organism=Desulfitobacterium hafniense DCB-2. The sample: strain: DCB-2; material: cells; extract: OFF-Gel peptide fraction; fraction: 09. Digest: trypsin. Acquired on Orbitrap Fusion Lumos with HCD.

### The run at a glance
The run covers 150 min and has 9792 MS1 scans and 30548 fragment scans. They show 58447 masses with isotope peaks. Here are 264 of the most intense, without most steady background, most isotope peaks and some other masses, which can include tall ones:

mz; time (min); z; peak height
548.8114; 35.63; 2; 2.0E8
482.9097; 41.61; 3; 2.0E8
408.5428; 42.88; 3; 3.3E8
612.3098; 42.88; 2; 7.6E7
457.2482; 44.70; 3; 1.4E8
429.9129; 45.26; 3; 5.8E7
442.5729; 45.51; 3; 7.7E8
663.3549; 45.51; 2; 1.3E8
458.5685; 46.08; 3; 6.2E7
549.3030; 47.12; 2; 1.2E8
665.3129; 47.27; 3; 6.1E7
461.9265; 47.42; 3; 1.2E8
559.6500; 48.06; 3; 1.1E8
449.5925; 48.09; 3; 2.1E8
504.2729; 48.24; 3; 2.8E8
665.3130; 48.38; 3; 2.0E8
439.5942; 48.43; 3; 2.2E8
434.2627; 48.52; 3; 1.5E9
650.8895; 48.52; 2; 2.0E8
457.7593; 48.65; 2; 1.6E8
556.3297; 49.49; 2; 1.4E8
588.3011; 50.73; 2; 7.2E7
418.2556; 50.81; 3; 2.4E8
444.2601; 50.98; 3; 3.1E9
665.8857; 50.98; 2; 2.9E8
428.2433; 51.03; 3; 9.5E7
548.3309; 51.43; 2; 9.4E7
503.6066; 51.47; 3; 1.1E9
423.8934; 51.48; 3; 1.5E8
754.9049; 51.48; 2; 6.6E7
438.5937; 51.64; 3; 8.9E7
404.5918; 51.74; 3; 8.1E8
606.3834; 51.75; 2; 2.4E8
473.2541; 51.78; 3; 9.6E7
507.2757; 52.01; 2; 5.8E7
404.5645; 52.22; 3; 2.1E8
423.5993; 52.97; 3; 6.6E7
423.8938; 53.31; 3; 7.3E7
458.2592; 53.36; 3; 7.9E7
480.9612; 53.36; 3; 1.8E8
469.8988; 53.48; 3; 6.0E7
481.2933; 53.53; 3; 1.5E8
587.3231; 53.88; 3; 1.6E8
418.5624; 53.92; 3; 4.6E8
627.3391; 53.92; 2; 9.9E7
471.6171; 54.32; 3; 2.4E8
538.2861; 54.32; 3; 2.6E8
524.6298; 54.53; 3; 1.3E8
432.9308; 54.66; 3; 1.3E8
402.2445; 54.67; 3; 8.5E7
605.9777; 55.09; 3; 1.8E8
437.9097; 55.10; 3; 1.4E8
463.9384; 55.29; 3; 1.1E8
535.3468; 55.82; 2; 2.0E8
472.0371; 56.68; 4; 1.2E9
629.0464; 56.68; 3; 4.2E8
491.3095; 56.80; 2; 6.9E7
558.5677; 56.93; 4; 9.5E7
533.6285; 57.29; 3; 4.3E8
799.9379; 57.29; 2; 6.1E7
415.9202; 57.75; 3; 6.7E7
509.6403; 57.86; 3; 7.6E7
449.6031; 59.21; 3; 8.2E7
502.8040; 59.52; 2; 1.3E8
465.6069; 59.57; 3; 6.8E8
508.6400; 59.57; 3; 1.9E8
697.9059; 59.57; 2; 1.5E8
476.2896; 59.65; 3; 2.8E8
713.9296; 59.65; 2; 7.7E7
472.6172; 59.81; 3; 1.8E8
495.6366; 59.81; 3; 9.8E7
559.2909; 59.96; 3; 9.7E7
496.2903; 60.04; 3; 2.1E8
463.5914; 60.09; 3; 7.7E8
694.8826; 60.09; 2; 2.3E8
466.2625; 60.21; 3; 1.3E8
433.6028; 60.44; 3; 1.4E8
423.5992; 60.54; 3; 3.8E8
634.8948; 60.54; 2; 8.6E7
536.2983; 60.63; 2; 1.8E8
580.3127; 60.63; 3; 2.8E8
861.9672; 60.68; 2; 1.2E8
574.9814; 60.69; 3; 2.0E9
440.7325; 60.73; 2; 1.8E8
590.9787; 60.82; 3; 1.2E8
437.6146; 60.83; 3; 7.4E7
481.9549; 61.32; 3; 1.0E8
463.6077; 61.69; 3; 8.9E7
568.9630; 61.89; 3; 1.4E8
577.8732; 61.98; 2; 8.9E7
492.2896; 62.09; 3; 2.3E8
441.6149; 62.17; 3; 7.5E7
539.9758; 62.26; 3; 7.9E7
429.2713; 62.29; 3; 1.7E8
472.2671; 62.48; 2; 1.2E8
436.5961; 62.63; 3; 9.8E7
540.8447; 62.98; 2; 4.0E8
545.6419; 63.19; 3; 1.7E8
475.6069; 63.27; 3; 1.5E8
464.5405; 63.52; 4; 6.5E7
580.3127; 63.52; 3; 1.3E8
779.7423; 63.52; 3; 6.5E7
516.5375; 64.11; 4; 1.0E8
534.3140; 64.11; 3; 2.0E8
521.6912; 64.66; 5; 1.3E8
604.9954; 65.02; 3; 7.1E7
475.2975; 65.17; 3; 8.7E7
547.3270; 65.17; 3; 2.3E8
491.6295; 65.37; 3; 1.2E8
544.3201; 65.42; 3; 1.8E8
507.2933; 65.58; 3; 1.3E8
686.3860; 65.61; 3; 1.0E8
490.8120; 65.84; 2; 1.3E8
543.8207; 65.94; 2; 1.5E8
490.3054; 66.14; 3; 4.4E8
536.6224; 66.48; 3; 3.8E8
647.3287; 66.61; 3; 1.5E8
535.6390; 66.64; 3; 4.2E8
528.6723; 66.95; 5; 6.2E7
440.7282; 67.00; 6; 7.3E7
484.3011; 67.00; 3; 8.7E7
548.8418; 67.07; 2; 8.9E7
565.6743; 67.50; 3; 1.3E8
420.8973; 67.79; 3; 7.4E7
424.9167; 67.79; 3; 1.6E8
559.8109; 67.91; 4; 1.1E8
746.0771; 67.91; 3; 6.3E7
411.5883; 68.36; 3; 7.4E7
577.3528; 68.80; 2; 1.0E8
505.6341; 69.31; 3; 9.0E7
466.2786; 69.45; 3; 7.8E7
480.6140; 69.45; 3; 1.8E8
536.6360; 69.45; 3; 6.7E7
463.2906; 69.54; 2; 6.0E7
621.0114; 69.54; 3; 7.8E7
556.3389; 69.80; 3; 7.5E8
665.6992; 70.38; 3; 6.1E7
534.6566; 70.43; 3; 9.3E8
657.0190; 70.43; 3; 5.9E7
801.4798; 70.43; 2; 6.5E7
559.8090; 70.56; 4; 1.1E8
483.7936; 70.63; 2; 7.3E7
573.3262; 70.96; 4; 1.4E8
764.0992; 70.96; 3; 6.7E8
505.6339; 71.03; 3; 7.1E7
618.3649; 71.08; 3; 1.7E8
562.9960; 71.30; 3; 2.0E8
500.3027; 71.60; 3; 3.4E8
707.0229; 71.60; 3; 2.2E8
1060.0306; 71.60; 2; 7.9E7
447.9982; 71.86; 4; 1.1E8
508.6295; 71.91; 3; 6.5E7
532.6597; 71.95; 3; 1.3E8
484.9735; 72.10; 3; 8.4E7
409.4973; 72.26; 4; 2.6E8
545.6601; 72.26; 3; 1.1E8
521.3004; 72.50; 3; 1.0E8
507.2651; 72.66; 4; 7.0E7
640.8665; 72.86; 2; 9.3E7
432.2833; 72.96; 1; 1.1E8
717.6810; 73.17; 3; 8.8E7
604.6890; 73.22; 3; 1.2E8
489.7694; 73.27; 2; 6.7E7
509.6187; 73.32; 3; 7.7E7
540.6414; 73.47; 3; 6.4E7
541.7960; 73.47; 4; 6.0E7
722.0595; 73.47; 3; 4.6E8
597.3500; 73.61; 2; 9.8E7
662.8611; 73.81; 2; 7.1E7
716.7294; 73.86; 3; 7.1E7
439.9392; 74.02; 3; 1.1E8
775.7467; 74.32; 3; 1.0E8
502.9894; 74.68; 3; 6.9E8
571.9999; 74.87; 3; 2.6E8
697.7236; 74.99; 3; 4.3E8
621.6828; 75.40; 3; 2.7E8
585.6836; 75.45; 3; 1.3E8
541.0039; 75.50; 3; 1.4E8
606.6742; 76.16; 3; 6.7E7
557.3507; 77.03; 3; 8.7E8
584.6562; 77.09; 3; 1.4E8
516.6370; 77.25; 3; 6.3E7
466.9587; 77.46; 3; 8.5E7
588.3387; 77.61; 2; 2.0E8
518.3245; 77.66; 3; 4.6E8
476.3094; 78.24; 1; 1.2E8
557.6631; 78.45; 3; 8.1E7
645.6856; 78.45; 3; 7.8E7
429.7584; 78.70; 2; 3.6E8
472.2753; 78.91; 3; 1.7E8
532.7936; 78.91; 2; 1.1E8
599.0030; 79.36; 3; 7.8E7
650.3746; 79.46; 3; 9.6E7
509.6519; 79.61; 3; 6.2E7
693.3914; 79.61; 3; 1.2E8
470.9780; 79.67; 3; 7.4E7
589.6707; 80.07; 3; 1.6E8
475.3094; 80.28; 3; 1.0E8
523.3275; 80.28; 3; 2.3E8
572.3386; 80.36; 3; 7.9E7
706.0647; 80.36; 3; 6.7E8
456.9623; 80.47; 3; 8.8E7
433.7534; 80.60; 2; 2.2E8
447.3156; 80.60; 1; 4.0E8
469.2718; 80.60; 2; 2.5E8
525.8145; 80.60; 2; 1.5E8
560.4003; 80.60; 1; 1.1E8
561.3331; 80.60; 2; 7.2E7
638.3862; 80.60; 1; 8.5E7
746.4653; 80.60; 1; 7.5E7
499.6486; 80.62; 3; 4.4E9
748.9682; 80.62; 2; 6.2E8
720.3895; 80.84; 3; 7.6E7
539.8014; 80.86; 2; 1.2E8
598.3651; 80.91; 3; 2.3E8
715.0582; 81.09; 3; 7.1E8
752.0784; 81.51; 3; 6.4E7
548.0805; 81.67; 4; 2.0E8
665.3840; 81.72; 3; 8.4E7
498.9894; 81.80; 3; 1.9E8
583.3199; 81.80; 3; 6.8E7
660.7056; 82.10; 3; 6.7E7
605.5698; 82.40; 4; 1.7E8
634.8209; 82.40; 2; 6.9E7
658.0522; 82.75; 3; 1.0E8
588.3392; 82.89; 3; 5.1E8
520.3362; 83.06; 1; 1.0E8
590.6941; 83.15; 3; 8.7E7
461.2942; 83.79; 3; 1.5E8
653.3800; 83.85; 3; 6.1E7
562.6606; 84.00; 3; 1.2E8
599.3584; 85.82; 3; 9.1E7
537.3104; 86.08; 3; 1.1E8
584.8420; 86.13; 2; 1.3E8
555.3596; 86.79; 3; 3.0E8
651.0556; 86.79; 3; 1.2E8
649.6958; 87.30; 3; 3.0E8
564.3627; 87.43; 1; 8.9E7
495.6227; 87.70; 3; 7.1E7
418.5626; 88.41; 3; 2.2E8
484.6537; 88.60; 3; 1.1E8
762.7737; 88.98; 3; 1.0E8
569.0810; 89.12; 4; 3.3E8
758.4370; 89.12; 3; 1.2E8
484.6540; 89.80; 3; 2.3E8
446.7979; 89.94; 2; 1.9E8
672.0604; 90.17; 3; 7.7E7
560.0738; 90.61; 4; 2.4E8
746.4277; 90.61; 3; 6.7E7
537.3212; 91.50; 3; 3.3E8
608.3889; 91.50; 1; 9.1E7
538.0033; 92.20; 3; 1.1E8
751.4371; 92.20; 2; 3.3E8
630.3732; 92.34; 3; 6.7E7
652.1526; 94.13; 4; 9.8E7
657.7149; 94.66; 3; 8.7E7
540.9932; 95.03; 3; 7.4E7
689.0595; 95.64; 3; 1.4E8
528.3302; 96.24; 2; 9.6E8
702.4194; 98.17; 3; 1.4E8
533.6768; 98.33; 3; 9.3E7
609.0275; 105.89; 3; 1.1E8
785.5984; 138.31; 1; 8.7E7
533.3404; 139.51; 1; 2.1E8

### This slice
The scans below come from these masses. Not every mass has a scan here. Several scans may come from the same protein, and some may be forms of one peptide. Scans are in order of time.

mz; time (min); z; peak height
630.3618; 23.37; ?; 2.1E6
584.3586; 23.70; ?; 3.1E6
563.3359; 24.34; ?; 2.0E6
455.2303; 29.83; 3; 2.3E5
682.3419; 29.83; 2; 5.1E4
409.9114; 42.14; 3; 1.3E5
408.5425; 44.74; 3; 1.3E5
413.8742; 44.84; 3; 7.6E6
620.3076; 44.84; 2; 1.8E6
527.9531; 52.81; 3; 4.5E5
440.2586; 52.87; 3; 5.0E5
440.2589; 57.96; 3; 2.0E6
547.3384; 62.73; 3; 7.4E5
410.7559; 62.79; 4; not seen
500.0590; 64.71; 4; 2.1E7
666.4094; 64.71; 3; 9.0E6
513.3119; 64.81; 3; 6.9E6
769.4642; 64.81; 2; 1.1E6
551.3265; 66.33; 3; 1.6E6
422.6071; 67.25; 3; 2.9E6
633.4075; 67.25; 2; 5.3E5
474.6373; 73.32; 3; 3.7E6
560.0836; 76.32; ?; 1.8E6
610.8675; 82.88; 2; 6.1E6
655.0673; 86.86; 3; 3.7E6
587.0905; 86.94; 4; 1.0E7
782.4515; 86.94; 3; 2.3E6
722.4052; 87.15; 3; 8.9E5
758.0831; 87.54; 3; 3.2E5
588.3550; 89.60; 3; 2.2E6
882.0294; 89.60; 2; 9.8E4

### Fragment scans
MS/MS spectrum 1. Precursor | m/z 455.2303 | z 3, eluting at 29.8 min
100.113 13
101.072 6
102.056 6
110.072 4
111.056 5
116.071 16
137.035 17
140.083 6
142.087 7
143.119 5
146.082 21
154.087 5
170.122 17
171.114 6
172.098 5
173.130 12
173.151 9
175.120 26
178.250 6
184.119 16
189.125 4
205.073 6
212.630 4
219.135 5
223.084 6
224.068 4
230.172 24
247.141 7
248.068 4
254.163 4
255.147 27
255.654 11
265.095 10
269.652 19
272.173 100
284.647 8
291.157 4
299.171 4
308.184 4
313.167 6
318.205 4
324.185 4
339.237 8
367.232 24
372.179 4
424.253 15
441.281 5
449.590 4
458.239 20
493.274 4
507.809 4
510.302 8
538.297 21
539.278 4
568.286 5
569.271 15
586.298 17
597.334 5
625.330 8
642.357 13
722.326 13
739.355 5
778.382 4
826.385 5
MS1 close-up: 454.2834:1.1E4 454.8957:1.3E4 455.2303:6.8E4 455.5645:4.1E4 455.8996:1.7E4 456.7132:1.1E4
Match: [TMT6plex]-HGNSH[Oxidation]QGEPR
Certainty: highly likely
Alternative assignments: -
From: Keratin, type I cytoskeletal 10 (KRT10, P13645, Homo sapiens) (or a close relative), a common contaminant
Explained peaks:
101.072	Imm-Q
102.056	Imm-E
110.072	Imm-H
175.120	y1
184.119	b1++
212.630	b2++
230.172	intact tag
254.163	y2-H2O
255.147	y2-NH3
269.652	b3++
272.173	y2
284.647	y5-H2O++
313.167	b4++
339.237	a1
367.232	b1
424.253	b2
458.239	y4
510.302	a3
538.297	b3
568.286	y5-H2O
569.271	y5-NH3
586.298	y5
597.334	a4
625.330	b4
722.326	y6-NH3
739.355	y6
778.382	b5
826.385	y7

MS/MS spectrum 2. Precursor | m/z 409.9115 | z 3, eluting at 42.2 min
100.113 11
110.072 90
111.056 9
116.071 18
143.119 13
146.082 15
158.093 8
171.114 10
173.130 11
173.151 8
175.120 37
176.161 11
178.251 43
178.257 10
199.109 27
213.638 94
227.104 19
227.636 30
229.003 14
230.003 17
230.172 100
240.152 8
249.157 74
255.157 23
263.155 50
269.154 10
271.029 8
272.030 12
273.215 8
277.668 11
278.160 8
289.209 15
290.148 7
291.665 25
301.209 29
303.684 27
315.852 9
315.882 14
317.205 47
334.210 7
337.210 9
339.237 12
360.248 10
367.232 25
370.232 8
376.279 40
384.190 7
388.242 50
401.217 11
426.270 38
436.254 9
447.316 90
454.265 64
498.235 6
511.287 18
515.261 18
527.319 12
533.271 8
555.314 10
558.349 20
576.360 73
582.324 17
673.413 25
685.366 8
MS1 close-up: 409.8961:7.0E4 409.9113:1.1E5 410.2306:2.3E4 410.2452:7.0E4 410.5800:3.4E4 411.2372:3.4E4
Match: [TMT6plex]-SHTPEAK[TMT6plex]
Certainty: almost certain
Alternative assignments: -
From: UvrABC system protein A (uvrA, B8FYX7)
Explained peaks:
110.072	Imm-H
227.636	b2++
230.172	intact tag
269.154	b3-H2O++
278.160	b3++
289.209	a1
317.205	b1
337.210	y4++
376.279	y1
426.270	a2
436.254	b2-H2O
447.316	y2
454.265	b2
527.319	a3
555.314	b3
558.349	y3-H2O
576.360	y3
673.413	y4

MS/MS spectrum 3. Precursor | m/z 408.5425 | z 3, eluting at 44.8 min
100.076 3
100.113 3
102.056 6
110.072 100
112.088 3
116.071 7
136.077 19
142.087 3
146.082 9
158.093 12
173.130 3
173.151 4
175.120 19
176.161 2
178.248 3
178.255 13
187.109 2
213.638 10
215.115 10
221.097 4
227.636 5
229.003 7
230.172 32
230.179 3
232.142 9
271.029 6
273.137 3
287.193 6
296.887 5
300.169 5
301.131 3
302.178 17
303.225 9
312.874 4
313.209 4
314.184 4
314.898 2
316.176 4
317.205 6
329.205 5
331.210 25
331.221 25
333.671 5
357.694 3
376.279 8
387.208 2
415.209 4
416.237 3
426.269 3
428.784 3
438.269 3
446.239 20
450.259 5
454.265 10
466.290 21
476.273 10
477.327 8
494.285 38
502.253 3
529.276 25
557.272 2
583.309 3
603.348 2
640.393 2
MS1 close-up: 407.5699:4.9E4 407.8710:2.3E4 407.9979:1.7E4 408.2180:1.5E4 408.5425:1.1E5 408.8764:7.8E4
Match: [TMT6plex]-TYHM[Oxidation]DVGR
Certainty: almost certain
Alternative assignments: -
From: 4Fe-4S ferredoxin iron-sulfur binding domain protein (Dhaf_3746, B8FRK2)
Explained peaks:
110.072	Imm-H
112.088	Imm-R-NH3
136.077	Imm-Y
158.093	y1-NH3
175.120	y1
215.115	y2-NH3
230.172	intact tag
232.142	y2
273.137	int(YH-CO)
301.131	int(YH)
303.225	a1
314.184	y3-NH3
316.176	b3++
331.210	y3
331.221	b1
387.208	prec-CH4SO+++
446.239	y4
466.290	a2
476.273	b2-H2O
494.285	b2
529.276	y5-CH4SO
603.348	a3

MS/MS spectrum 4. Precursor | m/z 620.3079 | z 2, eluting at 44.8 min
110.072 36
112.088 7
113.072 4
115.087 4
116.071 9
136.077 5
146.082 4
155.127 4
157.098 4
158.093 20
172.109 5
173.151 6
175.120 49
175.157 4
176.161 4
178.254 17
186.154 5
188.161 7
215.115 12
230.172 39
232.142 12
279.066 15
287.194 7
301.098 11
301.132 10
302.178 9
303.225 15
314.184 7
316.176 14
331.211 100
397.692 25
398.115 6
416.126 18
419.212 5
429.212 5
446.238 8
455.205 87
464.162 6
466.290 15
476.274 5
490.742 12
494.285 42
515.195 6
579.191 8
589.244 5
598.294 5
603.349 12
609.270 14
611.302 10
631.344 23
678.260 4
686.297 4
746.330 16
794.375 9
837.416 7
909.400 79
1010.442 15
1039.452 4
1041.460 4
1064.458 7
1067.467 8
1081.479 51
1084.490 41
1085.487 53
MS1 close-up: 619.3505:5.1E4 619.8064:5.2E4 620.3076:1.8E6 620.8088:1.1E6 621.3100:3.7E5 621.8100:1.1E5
Against scan 3, the neutral mass is about 16.00 Da heavier. The peaks in common include that scan's b2, y1, y2, y3 and y4.
Match: [TMT6plex]-TYHM[Dioxidation]DVGR
Certainty: highly likely
Alternative assignments: -
From: 4Fe-4S ferredoxin iron-sulfur binding domain protein (Dhaf_3746, B8FRK2)
Explained peaks:
110.072	Imm-H
112.088	Imm-R-NH3
136.077	Imm-Y
157.098	int(VG)
158.093	y1-NH3
175.120	y1
215.115	y2-NH3
230.172	intact tag
232.142	y2
279.066	int(M[Dioxidation]D)
301.098	int(HM[Dioxidation])
301.132	int(YH)
303.225	a1
314.184	y3-NH3
331.211	y3
397.692	b4++
416.126	int(HM[Dioxidation]D)
429.212	y4-NH3
446.238	y4
455.205	b5++
464.162	int(YHM[Dioxidation])
466.290	a2
476.274	b2-H2O
494.285	b2
515.195	int(HM[Dioxidation]DV)
579.191	int(YHM[Dioxidation]D)
603.349	a3
609.270	y5
611.302	prec-H2O++
631.344	b3
746.330	y6
794.375	b4
909.400	b5

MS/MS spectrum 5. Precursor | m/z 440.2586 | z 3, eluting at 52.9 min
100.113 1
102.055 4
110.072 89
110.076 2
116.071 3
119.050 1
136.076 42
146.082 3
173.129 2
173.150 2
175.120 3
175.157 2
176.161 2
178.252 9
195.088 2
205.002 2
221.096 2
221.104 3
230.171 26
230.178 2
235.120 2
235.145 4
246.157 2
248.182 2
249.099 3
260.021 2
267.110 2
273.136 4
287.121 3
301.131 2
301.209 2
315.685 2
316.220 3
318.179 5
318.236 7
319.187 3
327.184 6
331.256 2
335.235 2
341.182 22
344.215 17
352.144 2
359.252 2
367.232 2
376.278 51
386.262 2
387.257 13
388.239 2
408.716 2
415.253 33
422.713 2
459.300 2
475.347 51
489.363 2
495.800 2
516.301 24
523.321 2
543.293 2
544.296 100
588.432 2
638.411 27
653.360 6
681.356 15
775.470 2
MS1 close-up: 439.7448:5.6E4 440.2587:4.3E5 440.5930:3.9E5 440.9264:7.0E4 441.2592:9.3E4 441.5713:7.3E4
Match: [TMT6plex]-NAQ[Deamidated]HYVK[TMT6plex]
Certainty: almost certain
Alternative assignments: -
From: Periplasmic solute binding protein (Dhaf_2998, B8FYU8)
Explained peaks:
110.072	Imm-H
136.076	Imm-Y
230.171	intact tag
267.110	int(Q[Deamidated]H)
273.136	int(HY-CO)
301.131	int(HY)
316.220	a1
341.182	b4++
344.215	b1
359.252	y1-NH3
376.278	y1
387.257	a2
388.239	y4++
415.253	b2
422.713	b5++
475.347	y2
516.301	a3
544.296	b3
638.411	y3
653.360	a4
681.356	b4
775.470	y4

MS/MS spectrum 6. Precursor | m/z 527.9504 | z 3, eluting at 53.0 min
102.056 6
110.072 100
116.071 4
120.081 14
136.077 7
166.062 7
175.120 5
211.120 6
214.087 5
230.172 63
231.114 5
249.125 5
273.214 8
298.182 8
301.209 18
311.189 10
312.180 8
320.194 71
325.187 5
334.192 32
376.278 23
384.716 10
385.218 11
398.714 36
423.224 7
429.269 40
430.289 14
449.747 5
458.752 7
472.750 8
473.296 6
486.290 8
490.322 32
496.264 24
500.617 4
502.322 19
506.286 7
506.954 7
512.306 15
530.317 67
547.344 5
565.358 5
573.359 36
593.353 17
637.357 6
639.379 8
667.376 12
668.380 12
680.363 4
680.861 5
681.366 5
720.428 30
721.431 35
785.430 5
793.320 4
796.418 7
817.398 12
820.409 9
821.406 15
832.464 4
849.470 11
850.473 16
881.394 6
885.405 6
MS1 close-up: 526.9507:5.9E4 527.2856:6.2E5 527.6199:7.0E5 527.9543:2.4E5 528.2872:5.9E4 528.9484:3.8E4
Match: [TMT6plex]-AQTHEFM[Oxidation]NK[TMT6plex] isolated at M+2
Certainty: highly likely
Alternative assignments: -
From: histidine kinase (Dhaf_4311, B8FUP6)
Explained peaks:
102.056	Imm-E
110.072	Imm-H
120.081	Imm-F
230.172	intact tag
273.214	a1
301.209	b1
325.187	b4-H2O++
334.192	b4++
376.278	y1
398.714	b5++
429.269	b2
473.296	y2-NH3
490.322	y2
502.322	a3
512.306	b3-H2O
530.317	b3
573.359	y3-CH4SO
637.357	y3
639.379	a4
667.376	b4
668.380	b4 isotope
720.428	y4-CH4SO
721.431	y4-CH4SO isotope
796.418	b5
849.470	y5-CH4SO
850.473	y5-CH4SO isotope

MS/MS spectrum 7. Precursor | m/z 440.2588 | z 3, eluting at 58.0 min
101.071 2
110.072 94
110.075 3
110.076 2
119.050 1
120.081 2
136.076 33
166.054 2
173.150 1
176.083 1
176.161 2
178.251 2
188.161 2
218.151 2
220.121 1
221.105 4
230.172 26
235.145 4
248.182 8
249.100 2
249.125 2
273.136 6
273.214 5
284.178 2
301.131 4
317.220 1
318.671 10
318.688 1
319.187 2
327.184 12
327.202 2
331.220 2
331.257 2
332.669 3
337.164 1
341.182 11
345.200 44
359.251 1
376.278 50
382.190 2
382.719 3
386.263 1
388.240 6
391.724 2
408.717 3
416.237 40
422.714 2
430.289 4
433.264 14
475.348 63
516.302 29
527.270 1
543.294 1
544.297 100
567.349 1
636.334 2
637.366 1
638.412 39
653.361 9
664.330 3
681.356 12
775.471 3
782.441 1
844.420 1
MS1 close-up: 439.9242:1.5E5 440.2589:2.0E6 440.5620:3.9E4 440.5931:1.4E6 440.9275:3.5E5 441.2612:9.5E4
Same precursor as scan 5, but 5 min later. A modification may sit on another residue here, which would move the fragments between the two sites. The peaks in common include that scan's b4, b4++, b5++, y1, y2, y3, y4 and y4++.
Match: [TMT6plex]-N[Deamidated]AQHYVK[TMT6plex]
Certainty: almost certain
Alternative assignments: -
From: Periplasmic solute binding protein (Dhaf_2998, B8FYU8)
Explained peaks:
101.071	Imm-Q
110.072	Imm-H
136.076	Imm-Y
230.172	intact tag
273.136	int(HY-CO)
301.131	int(HY)
332.669	b4-NH3++
337.164	int(AQH)
341.182	b4++
345.200	b1
359.251	y1-NH3
376.278	y1
388.240	y4++
416.237	b2
422.714	b5++
475.348	y2
516.302	a3
527.270	b3-NH3
544.297	b3
638.412	y3
653.361	a4
664.330	b4-NH3
681.356	b4
775.471	y4
844.420	b5

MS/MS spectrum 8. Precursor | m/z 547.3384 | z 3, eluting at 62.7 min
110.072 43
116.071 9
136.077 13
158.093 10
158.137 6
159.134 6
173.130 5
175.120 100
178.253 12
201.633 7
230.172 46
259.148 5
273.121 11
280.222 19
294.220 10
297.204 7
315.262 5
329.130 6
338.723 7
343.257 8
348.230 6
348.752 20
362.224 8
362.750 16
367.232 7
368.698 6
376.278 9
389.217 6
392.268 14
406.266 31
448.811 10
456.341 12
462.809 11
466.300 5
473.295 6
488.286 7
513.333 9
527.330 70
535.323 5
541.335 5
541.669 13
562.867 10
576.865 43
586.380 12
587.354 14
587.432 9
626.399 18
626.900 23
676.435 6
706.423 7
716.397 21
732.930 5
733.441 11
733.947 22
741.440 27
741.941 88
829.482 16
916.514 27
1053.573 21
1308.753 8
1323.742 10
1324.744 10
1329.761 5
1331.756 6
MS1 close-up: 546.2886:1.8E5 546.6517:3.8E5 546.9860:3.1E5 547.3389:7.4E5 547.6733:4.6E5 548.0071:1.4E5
Match: [TMT6plex]-K[TMT6plex]HSIEVVVDR
Certainty: almost certain
Alternative assignments: -
From: UvrABC system protein A (uvrA, B8FYX7)
Explained peaks:
110.072	Imm-H
158.093	y1-NH3
175.120	y1
230.172	intact tag
273.121	y2-NH3
294.220	b1++
362.750	b2++
389.217	y3
406.266	b3++
462.809	b4++
488.286	y4
527.330	b5++
541.335	prec-H2O+++
576.865	b6++
587.354	y5
587.432	b1
626.399	b7++
626.900	b7++ isotope
716.397	y6
733.441	b9++
829.482	y7
916.514	y8
1053.573	y9

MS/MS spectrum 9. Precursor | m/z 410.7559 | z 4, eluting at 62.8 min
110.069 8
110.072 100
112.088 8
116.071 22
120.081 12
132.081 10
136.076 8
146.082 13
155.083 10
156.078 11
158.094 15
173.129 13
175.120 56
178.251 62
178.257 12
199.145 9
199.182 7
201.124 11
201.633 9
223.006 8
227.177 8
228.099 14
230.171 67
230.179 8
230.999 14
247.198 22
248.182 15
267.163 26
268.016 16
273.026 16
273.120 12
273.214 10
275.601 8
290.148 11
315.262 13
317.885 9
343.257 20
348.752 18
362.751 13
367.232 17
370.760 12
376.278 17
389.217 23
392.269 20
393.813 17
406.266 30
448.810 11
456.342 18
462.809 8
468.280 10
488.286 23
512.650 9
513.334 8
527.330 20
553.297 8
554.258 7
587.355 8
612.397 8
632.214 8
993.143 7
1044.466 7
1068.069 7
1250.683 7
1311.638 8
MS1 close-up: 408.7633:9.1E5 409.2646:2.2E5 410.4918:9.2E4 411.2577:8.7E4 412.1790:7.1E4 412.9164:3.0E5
The same neutral mass as scan 8, at another charge and at about the same time. The peaks in common include scan 8's b2++, b3++, b4++, b5++, y1, y3, y4 and y5.
Match: [TMT6plex]-K[TMT6plex]HSIEVVVDR
Certainty: almost certain
Alternative assignments: -
From: UvrABC system protein A (uvrA, B8FYX7)
Explained peaks:
110.072	Imm-H
112.088	Imm-R-NH3
158.094	y1-NH3
175.120	y1
230.171	intact tag
273.120	y2-NH3
290.148	y2
362.751	b2++
389.217	y3
406.266	b3++
462.809	b4++
488.286	y4
527.330	b5++
587.355	y5

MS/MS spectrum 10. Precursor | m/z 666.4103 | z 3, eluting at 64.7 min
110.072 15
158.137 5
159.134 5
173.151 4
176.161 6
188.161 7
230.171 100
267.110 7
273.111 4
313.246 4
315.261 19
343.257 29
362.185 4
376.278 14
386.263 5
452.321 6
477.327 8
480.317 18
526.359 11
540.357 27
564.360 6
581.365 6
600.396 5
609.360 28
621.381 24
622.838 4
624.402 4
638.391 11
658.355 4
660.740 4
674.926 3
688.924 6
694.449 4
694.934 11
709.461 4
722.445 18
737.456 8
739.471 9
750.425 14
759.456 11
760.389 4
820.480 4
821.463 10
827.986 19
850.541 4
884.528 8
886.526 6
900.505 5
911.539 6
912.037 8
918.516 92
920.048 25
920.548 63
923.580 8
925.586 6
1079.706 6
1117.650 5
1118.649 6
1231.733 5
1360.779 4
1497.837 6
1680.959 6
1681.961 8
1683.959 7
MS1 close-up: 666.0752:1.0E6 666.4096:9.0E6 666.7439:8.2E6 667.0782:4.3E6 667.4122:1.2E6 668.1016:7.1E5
Match: [TMT6plex]-LHELK[TMT6plex]PAQ[Deamidated]GSTK[TMT6plex]
Certainty: almost certain
Alternative assignments: -
From: Large ribosomal subunit protein uL15 (rplO, B8G1Y5)
Explained peaks:
110.072	Imm-H
230.171	intact tag
267.110	int(HE)
315.261	a1
343.257	b1
376.278	y1
452.321	a2
477.327	y2
480.317	b2
526.359	int(K[TMT6plex]PA)
540.357	b5++
564.360	y3
581.365	a3
600.396	int(ELK[TMT6plex])
609.360	b3
621.381	y4
624.402	b7++
638.391	y8++
660.740	prec-NH3+++
688.924	b8++
694.449	a4
694.934	y9++
722.445	b4
737.456	int(HELK[TMT6plex])
750.425	y5
759.456	y10++
821.463	y6
827.986	y11++
900.505	y7-H2O
918.516	y7
1079.706	b5

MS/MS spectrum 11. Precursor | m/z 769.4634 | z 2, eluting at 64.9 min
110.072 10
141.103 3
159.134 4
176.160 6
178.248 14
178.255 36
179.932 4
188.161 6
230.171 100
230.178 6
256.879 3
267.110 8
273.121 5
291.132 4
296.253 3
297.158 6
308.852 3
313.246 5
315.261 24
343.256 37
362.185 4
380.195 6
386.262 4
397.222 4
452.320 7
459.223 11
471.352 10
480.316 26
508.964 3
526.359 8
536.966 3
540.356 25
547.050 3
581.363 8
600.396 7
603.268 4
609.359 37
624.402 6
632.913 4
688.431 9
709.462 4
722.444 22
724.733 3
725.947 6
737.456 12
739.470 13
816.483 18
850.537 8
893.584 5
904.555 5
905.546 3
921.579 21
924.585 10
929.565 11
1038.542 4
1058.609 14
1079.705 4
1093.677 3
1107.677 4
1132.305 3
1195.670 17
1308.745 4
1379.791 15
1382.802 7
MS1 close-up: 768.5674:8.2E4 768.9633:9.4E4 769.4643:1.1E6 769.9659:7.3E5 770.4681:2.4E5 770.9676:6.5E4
Relative to scan 10, the neutral mass is about 459.30 Da lighter. Shared peaks include scan 10's b1, b2, b3, b4, b5, b5++ and b7++. Shifted by that mass: that scan's y5 to 291.132 (y3 here), y7 to 459.223 (y5 here).
Match: [TMT6plex]-LHELK[TMT6plex]PAQGS
Certainty: almost certain
Alternative assignments: -
From: Large ribosomal subunit protein uL15 (rplO, B8G1Y5)
Explained peaks:
110.072	Imm-H
230.171	intact tag
267.110	int(HE)
273.121	y3-H2O
291.132	y3
297.158	int(PAQ)
315.261	a1
343.256	b1
362.185	int(HEL-H2O)
380.195	int(HEL)
452.320	a2
459.223	y5
471.352	int(LK[TMT6plex])
480.316	b2
526.359	int(K[TMT6plex]PA)
540.356	b5++
581.363	a3
600.396	int(ELK[TMT6plex])
609.359	b3
624.402	b7++
688.431	b8++
722.444	b4
737.456	int(HELK[TMT6plex])
816.483	y6
929.565	y7
1058.609	y8
1079.705	b5
1195.670	y9

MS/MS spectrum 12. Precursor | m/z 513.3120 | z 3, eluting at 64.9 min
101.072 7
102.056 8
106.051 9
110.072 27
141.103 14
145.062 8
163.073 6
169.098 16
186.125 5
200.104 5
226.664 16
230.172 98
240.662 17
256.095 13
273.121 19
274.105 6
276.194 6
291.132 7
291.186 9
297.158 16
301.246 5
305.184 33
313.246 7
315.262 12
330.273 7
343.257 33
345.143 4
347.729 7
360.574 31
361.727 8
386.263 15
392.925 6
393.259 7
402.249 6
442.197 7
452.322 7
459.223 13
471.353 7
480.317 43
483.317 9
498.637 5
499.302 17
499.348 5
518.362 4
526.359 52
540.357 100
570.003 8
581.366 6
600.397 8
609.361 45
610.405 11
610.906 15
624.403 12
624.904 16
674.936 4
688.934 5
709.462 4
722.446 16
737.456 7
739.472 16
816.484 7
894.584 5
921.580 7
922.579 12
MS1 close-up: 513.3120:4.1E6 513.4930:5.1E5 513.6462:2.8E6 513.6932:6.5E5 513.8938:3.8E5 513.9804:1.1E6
The same neutral mass as scan 11, at another charge and at about the same time. The peaks in common include that scan's b2, b3, b4, b5++, b7++, y3, y5 and y6.
Match: [TMT6plex]-LHELK[TMT6plex]PAQGS
Certainty: almost certain
Alternative assignments: -
From: Large ribosomal subunit protein uL15 (rplO, B8G1Y5)
Explained peaks:
101.072	Imm-Q
102.056	Imm-E
106.051	y1
110.072	Imm-H
141.103	int(PA-CO)
145.062	y2-H2O
163.073	y2
169.098	int(PA)
200.104	int(AQ)
230.172	intact tag
240.662	b2++
273.121	y3-H2O
274.105	y3-NH3
291.132	y3
297.158	int(PAQ)
305.184	b3++
315.262	a1
343.257	b1
345.143	y4-NH3
361.727	b4++
442.197	y5-NH3
452.322	a2
459.223	y5
471.353	int(LK[TMT6plex])
480.317	b2
526.359	int(K[TMT6plex]PA)
540.357	b5++
581.366	a3
600.397	int(ELK[TMT6plex])
609.361	b3
624.403	b7++
624.904	b7++ isotope
722.446	b4
737.456	int(HELK[TMT6plex])
816.484	y6

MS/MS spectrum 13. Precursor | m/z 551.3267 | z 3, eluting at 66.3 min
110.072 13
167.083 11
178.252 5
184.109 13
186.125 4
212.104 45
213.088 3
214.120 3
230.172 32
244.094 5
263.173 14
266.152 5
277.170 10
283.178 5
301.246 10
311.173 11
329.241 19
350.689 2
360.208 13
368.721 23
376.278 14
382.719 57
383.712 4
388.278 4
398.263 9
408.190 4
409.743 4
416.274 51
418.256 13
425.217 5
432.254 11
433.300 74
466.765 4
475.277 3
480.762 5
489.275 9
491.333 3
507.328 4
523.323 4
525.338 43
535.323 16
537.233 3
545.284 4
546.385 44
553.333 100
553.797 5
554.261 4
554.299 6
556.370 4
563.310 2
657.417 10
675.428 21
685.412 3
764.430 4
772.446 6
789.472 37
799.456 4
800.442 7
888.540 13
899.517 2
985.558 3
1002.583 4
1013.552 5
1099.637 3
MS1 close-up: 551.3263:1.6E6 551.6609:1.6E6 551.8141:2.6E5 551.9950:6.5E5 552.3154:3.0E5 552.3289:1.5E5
Match: [TMT6plex]-VSHPNVNELGK[TMT6plex]
Certainty: almost certain
Alternative assignments: -
From: histidine kinase (Dhaf_4311, B8FUP6)
Explained peaks:
110.072	Imm-H
184.109	int(PN-CO)
186.125	int(NV-CO)
212.104	int(PN)
214.120	int(NV)
230.172	intact tag
244.094	int(NE)
277.170	b3++
301.246	a1
311.173	int(PNV)
329.241	b1
376.278	y1
382.719	b5++
388.278	a2
398.263	b2-H2O
416.274	b2
425.217	int(PNVN)
432.254	b6++
433.300	y2
480.762	b7-NH3++
489.275	b7++
525.338	a3
535.323	b3-H2O
545.284	b8-NH3++
546.385	y3
553.333	b3
553.797	b8++
554.261	int(PNVNE)
554.299	b8++ isotope
657.417	y4-H2O
675.428	y4
764.430	b5
772.446	y5-NH3
789.472	y5
888.540	y6
985.558	y7-NH3
1002.583	y7
1099.637	y8

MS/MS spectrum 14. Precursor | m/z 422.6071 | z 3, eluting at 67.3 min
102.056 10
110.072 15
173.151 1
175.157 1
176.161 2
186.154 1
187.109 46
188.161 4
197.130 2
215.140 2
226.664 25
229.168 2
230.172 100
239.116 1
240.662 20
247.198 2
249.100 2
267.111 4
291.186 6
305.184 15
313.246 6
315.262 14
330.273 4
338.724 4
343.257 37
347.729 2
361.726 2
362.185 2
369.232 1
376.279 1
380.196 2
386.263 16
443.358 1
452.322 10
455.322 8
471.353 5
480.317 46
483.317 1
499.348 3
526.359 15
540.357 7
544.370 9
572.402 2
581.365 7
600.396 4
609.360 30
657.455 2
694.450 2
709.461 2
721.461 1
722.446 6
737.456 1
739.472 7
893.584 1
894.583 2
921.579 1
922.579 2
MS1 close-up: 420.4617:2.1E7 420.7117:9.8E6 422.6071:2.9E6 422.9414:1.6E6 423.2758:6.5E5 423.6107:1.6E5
Compared with scan 11, the neutral mass is about 272.11 Da lighter. Shared peaks include that scan's b1, b2, b3, b4 and b5++. Shifted by that mass: that scan's y5 to 187.109 (y2 here), y6 to 544.370 (y3 here), y7 to 657.455 (y4 here).
Match: [TMT6plex]-LHELK[TMT6plex]PA
Certainty: highly likely
Alternative assignments: -
From: Large ribosomal subunit protein uL15 (rplO, B8G1Y5)
Explained peaks:
102.056	Imm-E
110.072	Imm-H
187.109	y2
230.172	intact tag
239.116	int(HE-CO)
240.662	b2++
249.100	int(HE-H2O)
267.111	int(HE)
305.184	b3++
315.262	a1
343.257	b1
361.726	b4++
362.185	int(HEL-H2O)
380.196	int(HEL)
443.358	int(LK[TMT6plex]-CO)
452.322	a2
455.322	int(K[TMT6plex]P)
471.353	int(LK[TMT6plex])
480.317	b2
526.359	y3-H2O
540.357	b5++
544.370	y3
581.365	a3
600.396	int(ELK[TMT6plex])
609.360	b3
657.455	y4
694.450	a4
722.446	b4
737.456	int(HELK[TMT6plex])

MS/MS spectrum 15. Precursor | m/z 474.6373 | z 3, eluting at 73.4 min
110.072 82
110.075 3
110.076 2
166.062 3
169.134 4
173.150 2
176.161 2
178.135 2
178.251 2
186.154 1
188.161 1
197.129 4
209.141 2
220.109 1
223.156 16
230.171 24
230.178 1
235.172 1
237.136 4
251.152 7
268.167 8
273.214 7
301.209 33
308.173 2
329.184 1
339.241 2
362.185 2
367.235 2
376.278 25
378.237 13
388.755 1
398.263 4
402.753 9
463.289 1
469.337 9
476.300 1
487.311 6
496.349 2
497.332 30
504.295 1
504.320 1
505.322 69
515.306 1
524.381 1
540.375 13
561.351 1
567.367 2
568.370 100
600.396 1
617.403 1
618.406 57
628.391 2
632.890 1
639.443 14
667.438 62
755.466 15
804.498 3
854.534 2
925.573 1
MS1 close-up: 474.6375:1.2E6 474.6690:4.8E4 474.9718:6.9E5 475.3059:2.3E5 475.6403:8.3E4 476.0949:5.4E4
Match: [TMT6plex]-APVAVHIEK[TMT6plex]
Certainty: almost certain
Alternative assignments: -
From: Uncharacterized protein (Dhaf_2142, B8FS38)
Explained peaks:
110.072	Imm-H
169.134	int(PV-CO)
197.129	int(PV)
209.141	int(VH-CO)
223.156	int(HI-CO)
230.171	intact tag
237.136	int(VH)
251.152	int(HI)
268.167	int(PVA)
273.214	a1
301.209	b1
308.173	int(AVH)
367.235	int(PVAV)
376.278	y1
378.237	y4++
398.263	b2
402.753	b6++
463.289	y6++
469.337	a3
487.311	y2-H2O
497.332	b3
504.295	int(PVAVH)
505.322	y2
540.375	a4
561.351	y8++
568.370	b4
600.396	y3-H2O
618.406	y3
639.443	a5
667.438	b5
755.466	y4
804.498	b6
854.534	y5
925.573	y6

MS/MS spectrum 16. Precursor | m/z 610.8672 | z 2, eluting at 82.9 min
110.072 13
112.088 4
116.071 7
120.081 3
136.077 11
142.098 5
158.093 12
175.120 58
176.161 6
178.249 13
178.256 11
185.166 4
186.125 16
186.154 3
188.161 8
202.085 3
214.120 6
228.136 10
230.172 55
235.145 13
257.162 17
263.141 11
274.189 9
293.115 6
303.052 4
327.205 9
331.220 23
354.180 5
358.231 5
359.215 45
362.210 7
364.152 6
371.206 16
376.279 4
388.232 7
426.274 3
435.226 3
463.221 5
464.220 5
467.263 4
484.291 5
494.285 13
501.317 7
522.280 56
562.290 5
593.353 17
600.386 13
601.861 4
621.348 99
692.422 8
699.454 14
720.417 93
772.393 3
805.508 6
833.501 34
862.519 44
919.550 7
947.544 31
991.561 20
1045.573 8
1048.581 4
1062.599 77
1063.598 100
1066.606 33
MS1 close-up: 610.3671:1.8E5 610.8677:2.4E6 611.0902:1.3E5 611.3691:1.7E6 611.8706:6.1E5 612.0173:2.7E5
Match: [TMT6plex]-EYVVLNVR
Certainty: almost certain
Alternative assignments: -
From: Large ribosomal subunit protein uL15 (rplO, B8G1Y5)
Explained peaks:
112.088	Imm-R-NH3
136.077	Imm-Y
158.093	y1-NH3
175.120	y1
186.125	int(NV-CO)
214.120	int(NV)
228.136	int(LN)
230.172	intact tag
235.145	int(YV-CO)
257.162	y2-NH3
263.141	int(YV)
274.189	y2
327.205	int(VLN)
331.220	a1
359.215	b1
362.210	int(YVV)
371.206	y3-NH3
388.232	y3
426.274	int(VVLN)
484.291	y4-NH3
494.285	a2
501.317	y4
522.280	b2
593.353	a3
600.386	y5
601.861	prec-H2O++
621.348	b3
692.422	a4
699.454	y6
720.417	b4
805.508	a5
833.501	b5
862.519	y7
919.550	a6
947.544	b6

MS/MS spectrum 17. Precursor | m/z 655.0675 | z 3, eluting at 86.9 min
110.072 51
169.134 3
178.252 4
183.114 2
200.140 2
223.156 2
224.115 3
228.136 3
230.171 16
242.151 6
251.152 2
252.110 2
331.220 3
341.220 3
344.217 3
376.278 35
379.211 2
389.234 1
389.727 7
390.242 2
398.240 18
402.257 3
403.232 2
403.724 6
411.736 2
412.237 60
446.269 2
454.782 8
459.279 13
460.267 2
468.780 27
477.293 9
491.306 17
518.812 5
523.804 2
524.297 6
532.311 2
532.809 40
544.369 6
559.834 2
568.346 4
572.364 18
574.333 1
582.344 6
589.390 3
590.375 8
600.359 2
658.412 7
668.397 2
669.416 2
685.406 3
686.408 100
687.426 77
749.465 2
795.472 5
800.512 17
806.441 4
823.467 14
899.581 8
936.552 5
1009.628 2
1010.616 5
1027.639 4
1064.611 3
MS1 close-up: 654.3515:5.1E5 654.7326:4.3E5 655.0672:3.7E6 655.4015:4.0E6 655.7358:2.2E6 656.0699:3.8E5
Match: [TMT6plex]-TAGINHLQVLPVDK[TMT6plex]
Certainty: almost certain
Alternative assignments: -
From: Prokaryotic membrane lipoprotein lipid attachment site profile (Dhaf_2195, B8FSL8)
Explained peaks:
110.072	Imm-H
200.140	int(IN-CO)
223.156	int(HL-CO)
224.115	int(NH-CO)
228.136	int(IN)
230.171	intact tag
242.151	int(LQ)
251.152	int(HL)
252.110	int(NH)
331.220	b1
341.220	int(LQV)
344.217	y4++
376.278	y1
379.211	int(HLQ)
402.257	b2
403.232	b6-H2O++
403.724	b6-NH3++
412.237	b6++
459.279	b3
460.267	b7-NH3++
468.780	b7++
491.306	y2
523.804	b8-H2O++
524.297	b8-NH3++
532.809	b8++
544.369	a4
572.364	b4
582.344	b9++
590.375	y3
658.412	a5
668.397	b5-H2O
669.416	y4-H2O
686.408	b5
687.426	y4
795.472	a6
800.512	y5
806.441	b6-NH3
823.467	b6
899.581	y6
936.552	b7
1009.628	y7-H2O
1010.616	y7-NH3
1027.639	y7
1064.611	b8

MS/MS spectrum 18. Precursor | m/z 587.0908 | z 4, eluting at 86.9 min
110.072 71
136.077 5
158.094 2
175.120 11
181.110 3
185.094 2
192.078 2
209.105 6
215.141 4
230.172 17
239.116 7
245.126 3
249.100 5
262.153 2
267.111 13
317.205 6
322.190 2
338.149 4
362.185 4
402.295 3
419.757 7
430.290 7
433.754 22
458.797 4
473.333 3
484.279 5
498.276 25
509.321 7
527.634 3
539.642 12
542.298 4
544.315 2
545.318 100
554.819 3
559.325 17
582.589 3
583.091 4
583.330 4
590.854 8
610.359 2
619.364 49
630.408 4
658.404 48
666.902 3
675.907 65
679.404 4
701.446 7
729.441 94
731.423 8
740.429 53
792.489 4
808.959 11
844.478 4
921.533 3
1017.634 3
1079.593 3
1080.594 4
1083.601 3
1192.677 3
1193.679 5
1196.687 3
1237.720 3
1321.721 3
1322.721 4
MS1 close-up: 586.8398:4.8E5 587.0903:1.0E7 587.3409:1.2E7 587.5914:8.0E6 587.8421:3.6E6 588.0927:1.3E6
Match: [TMT6plex]-SIDIAHELGYTK[TMT6plex]PSISR
Certainty: almost certain
Alternative assignments: -
From: Iron (Metal) dependent repressor, DtxR family (Dhaf_3457, B8FQ14)
Explained peaks:
110.072	Imm-H
136.077	Imm-Y
158.094	y1-NH3
175.120	y1
181.110	int(AH-CO)
185.094	int(PS)
209.105	int(AH)
230.172	intact tag
239.116	int(HE-CO)
245.126	y2-NH3
249.100	int(HE-H2O)
262.153	y2
267.111	int(HE)
317.205	b1
322.190	int(IAH)
338.149	int(AHE)
402.295	a2
430.290	b2
433.754	b6++
458.797	y6++
498.276	b7++
509.321	y7++
539.642	y12+++
542.298	y5-NH3
545.318	b3
554.819	b8++
559.325	y5
582.589	prec-H2O++++
583.330	b9++
590.854	y8++
610.359	y9-H2O++
619.364	y9++
630.408	a4
658.404	b4
666.902	y10-H2O++
675.907	y10++
679.404	int(GYTK[TMT6plex])
701.446	a5
729.441	b5
731.423	y11-H2O++
740.429	y11++
808.959	y12++
844.478	y13++
1017.634	y7
1237.720	y9

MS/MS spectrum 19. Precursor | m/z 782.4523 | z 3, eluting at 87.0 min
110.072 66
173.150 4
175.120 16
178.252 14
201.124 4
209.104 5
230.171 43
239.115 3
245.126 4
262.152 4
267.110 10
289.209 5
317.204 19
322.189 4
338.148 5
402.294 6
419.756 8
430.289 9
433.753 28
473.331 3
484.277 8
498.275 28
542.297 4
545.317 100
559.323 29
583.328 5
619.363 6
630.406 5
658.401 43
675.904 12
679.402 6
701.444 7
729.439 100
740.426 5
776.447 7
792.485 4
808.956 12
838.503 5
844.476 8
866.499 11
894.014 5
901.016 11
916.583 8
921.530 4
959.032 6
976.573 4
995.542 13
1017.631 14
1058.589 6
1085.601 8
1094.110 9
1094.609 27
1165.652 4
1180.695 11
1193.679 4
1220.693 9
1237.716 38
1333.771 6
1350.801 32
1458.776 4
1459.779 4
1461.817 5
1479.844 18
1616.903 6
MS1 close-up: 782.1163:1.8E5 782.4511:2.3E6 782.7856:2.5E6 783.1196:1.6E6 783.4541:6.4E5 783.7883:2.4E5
The same neutral mass as scan 18, in a different charge state and at about the same time. Shared peaks include that scan's y5, y7, y9, y9++, y10++, y11++, y12++ and y13++.
Match: [TMT6plex]-SIDIAHELGYTK[TMT6plex]PSISR
Certainty: almost certain
Alternative assignments: -
From: Iron (Metal) dependent repressor, DtxR family (Dhaf_3457, B8FQ14)
Explained peaks:
110.072	Imm-H
175.120	y1
201.124	int(SI)
209.104	int(AH)
230.171	intact tag
239.115	int(HE-CO)
245.126	y2-NH3
262.152	y2
267.110	int(HE)
289.209	a1
317.204	b1
322.189	int(IAH)
338.148	int(AHE)
402.294	a2
430.289	b2
433.753	b6++
498.275	b7++
542.297	y5-NH3
545.317	b3
559.323	y5
583.328	b9++
619.363	y9++
630.406	a4
658.401	b4
675.904	y10++
679.402	int(GYTK[TMT6plex])
701.444	a5
729.439	b5
740.426	y11++
776.447	prec-H2O+++
808.956	y12++
838.503	a6
844.476	y13++
866.499	b6
894.014	b12++
901.016	y14++
916.583	y6
995.542	b7
1017.631	y7
1165.652	b9
1180.695	y8
1220.693	y9-NH3
1237.716	y9
1333.771	y10-NH3
1350.801	y10
1479.844	y11
1616.903	y12

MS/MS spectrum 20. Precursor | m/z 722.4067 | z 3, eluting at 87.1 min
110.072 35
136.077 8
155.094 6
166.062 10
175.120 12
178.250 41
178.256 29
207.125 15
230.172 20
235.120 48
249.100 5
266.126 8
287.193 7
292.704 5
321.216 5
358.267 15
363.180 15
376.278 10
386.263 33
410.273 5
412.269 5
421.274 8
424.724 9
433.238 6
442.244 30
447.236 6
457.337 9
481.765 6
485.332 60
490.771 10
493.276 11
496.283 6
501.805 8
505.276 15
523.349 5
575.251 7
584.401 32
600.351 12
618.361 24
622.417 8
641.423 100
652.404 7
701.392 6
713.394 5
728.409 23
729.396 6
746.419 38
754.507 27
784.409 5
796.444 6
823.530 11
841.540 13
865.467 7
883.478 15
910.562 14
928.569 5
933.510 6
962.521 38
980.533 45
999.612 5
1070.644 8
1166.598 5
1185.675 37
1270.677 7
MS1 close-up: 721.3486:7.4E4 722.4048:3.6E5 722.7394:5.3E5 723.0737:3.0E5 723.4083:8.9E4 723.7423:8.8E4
Match: unknown

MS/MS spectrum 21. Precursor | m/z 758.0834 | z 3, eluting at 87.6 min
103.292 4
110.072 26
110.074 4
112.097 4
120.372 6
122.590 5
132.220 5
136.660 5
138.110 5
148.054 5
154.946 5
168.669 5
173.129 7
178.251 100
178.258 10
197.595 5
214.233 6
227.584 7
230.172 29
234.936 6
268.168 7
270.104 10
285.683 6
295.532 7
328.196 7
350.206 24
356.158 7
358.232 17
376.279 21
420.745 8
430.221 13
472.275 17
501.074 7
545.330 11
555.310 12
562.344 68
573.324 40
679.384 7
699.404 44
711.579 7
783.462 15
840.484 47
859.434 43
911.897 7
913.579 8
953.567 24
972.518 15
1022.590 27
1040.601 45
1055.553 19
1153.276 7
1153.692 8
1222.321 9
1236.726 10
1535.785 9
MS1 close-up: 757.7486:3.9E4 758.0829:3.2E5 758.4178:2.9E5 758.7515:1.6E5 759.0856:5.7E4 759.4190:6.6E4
Match: [TMT6plex]-QNTPLGLSIM[Oxidation]IC[Carbamidomethyl]HGEK[TMT6plex]
Certainty: almost certain
Alternative assignments: -
From: Transcriptional regulator, GntR family (Dhaf_2570, B8FV88)
Explained peaks:
110.072	Imm-H
230.172	intact tag
268.168	int(PLG)
350.206	y4++
358.232	b1
376.279	y1
430.221	y5++
472.275	b2
545.330	a3
555.310	b3-H2O
562.344	y3
573.324	b3
699.404	y4
783.462	b5
840.484	b6
859.434	y5
953.567	b7
972.518	y6
1022.590	b8-H2O
1040.601	b8
1055.553	y7-CH4SO
1153.692	b9
1236.726	b10-CH4SO

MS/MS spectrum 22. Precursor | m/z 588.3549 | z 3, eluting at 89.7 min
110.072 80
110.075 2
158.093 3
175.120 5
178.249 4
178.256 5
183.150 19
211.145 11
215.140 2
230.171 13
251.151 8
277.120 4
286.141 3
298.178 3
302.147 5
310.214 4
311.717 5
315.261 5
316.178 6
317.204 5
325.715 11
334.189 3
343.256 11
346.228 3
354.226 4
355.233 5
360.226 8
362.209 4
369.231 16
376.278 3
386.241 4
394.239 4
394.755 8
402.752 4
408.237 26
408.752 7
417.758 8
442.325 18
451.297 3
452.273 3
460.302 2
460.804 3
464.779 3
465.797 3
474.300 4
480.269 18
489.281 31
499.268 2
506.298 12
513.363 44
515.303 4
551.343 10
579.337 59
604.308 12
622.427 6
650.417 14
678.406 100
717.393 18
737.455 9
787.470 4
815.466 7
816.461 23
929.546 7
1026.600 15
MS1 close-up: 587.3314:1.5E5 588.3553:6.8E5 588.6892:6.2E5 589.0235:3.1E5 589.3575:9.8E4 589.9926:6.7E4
Match: [TMT6plex]-IVAHSPIVIDGLSGR
Certainty: almost certain
Alternative assignments: -
From: histidine kinase (Dhaf_4311, B8FUP6)
Explained peaks:
110.072	Imm-H
158.093	y1-NH3
175.120	y1
183.150	int(PI-CO)
211.145	int(PI)
230.171	intact tag
286.141	int(IDG)
298.178	int(SPI)
302.147	y3-NH3
310.214	int(PIV)
315.261	a1
325.715	b4++
343.256	b1
360.226	b5-H2O++
369.231	b5++
408.752	b6-H2O++
417.758	b6++
442.325	b2
474.300	b7++
489.281	y5
513.363	b3
604.308	y6
622.427	a4
650.417	b4
717.393	y7
737.455	b5
816.461	y8
929.546	y9
1026.600	y10

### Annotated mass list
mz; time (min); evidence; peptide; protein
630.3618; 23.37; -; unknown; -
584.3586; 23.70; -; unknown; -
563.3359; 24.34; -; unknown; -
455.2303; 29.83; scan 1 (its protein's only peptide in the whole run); [TMT6plex]-HGNSH[Oxidation]QGEPR; KRT10 of Homo sapiens (or a close relative), a contaminant (rests on one peptide)
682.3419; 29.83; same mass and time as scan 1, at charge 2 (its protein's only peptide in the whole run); [TMT6plex]-HGNSH[Oxidation]QGEPR; KRT10 of Homo sapiens (or a close relative), a contaminant (rests on one peptide)
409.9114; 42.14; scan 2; [TMT6plex]-SHTPEAK[TMT6plex]; uvrA
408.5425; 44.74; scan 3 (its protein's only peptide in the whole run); [TMT6plex]-TYHM[Oxidation]DVGR; 4Fe-4S ferredoxin iron-sulfur binding domain protein (B8FRK2) (rests on one peptide)
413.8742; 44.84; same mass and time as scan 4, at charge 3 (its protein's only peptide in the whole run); [TMT6plex]-TYHM[Dioxidation]DVGR; 4Fe-4S ferredoxin iron-sulfur binding domain protein (B8FRK2) (rests on one peptide)
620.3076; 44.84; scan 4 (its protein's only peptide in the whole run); [TMT6plex]-TYHM[Dioxidation]DVGR; 4Fe-4S ferredoxin iron-sulfur binding domain protein (B8FRK2) (rests on one peptide)
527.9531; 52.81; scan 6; [TMT6plex]-AQTHEFM[Oxidation]NK[TMT6plex] isolated at M+2; histidine kinase (B8FUP6)
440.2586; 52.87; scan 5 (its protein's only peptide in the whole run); [TMT6plex]-NAQ[Deamidated]HYVK[TMT6plex]; Periplasmic solute binding protein (B8FYU8) (rests on one peptide)
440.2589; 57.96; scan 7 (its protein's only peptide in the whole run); [TMT6plex]-N[Deamidated]AQHYVK[TMT6plex]; Periplasmic solute binding protein (B8FYU8) (rests on one peptide)
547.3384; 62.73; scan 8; [TMT6plex]-K[TMT6plex]HSIEVVVDR; uvrA
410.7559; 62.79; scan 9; [TMT6plex]-K[TMT6plex]HSIEVVVDR; uvrA
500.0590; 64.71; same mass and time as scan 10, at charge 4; [TMT6plex]-LHELK[TMT6plex]PAQ[Deamidated]GSTK[TMT6plex]; rplO
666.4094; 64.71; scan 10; [TMT6plex]-LHELK[TMT6plex]PAQ[Deamidated]GSTK[TMT6plex]; rplO
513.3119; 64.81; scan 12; [TMT6plex]-LHELK[TMT6plex]PAQGS; rplO
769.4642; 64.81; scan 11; [TMT6plex]-LHELK[TMT6plex]PAQGS; rplO
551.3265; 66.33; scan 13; [TMT6plex]-VSHPNVNELGK[TMT6plex]; histidine kinase (B8FUP6)
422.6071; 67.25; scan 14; [TMT6plex]-LHELK[TMT6plex]PA; rplO
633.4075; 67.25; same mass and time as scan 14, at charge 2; [TMT6plex]-LHELK[TMT6plex]PA; rplO
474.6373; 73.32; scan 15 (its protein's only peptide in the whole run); [TMT6plex]-APVAVHIEK[TMT6plex]; Uncharacterized protein (B8FS38) (rests on one peptide)
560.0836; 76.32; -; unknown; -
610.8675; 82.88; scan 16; [TMT6plex]-EYVVLNVR; rplO
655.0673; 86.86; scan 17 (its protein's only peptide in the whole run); [TMT6plex]-TAGINHLQVLPVDK[TMT6plex]; Prokaryotic membrane lipoprotein lipid attachment site profile (B8FSL8) (rests on one peptide)
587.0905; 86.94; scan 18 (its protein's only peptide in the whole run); [TMT6plex]-SIDIAHELGYTK[TMT6plex]PSISR; Iron (Metal) dependent repressor, DtxR family (B8FQ14) (rests on one peptide)
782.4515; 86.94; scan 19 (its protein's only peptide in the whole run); [TMT6plex]-SIDIAHELGYTK[TMT6plex]PSISR; Iron (Metal) dependent repressor, DtxR family (B8FQ14) (rests on one peptide)
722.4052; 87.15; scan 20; unknown; -
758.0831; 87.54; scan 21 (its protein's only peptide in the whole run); [TMT6plex]-QNTPLGLSIM[Oxidation]IC[Carbamidomethyl]HGEK[TMT6plex]; Transcriptional regulator, GntR family (B8FV88) (rests on one peptide)
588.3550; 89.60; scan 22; [TMT6plex]-IVAHSPIVIDGLSGR; histidine kinase (B8FUP6)
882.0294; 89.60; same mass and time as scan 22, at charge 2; [TMT6plex]-IVAHSPIVIDGLSGR; histidine kinase (B8FUP6)

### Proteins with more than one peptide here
- Scans 2, 8 and 9: 2 peptides of UvrABC system protein A (uvrA, B8FYX7). These scans cover residues 199-208 and 715-721 of its 940 residues.
- Scans 6, 13 and 22: 3 peptides of histidine kinase (Dhaf_4311, B8FUP6). These scans cover residues 55-69, 101-111 and 336-344 of its 533 residues.
- Scans 10, 11, 12, 14 and 16: 4 peptides of Large ribosomal subunit protein uL15 (rplO, B8G1Y5). These scans cover residues 3-14 and 73-80 of its 147 residues.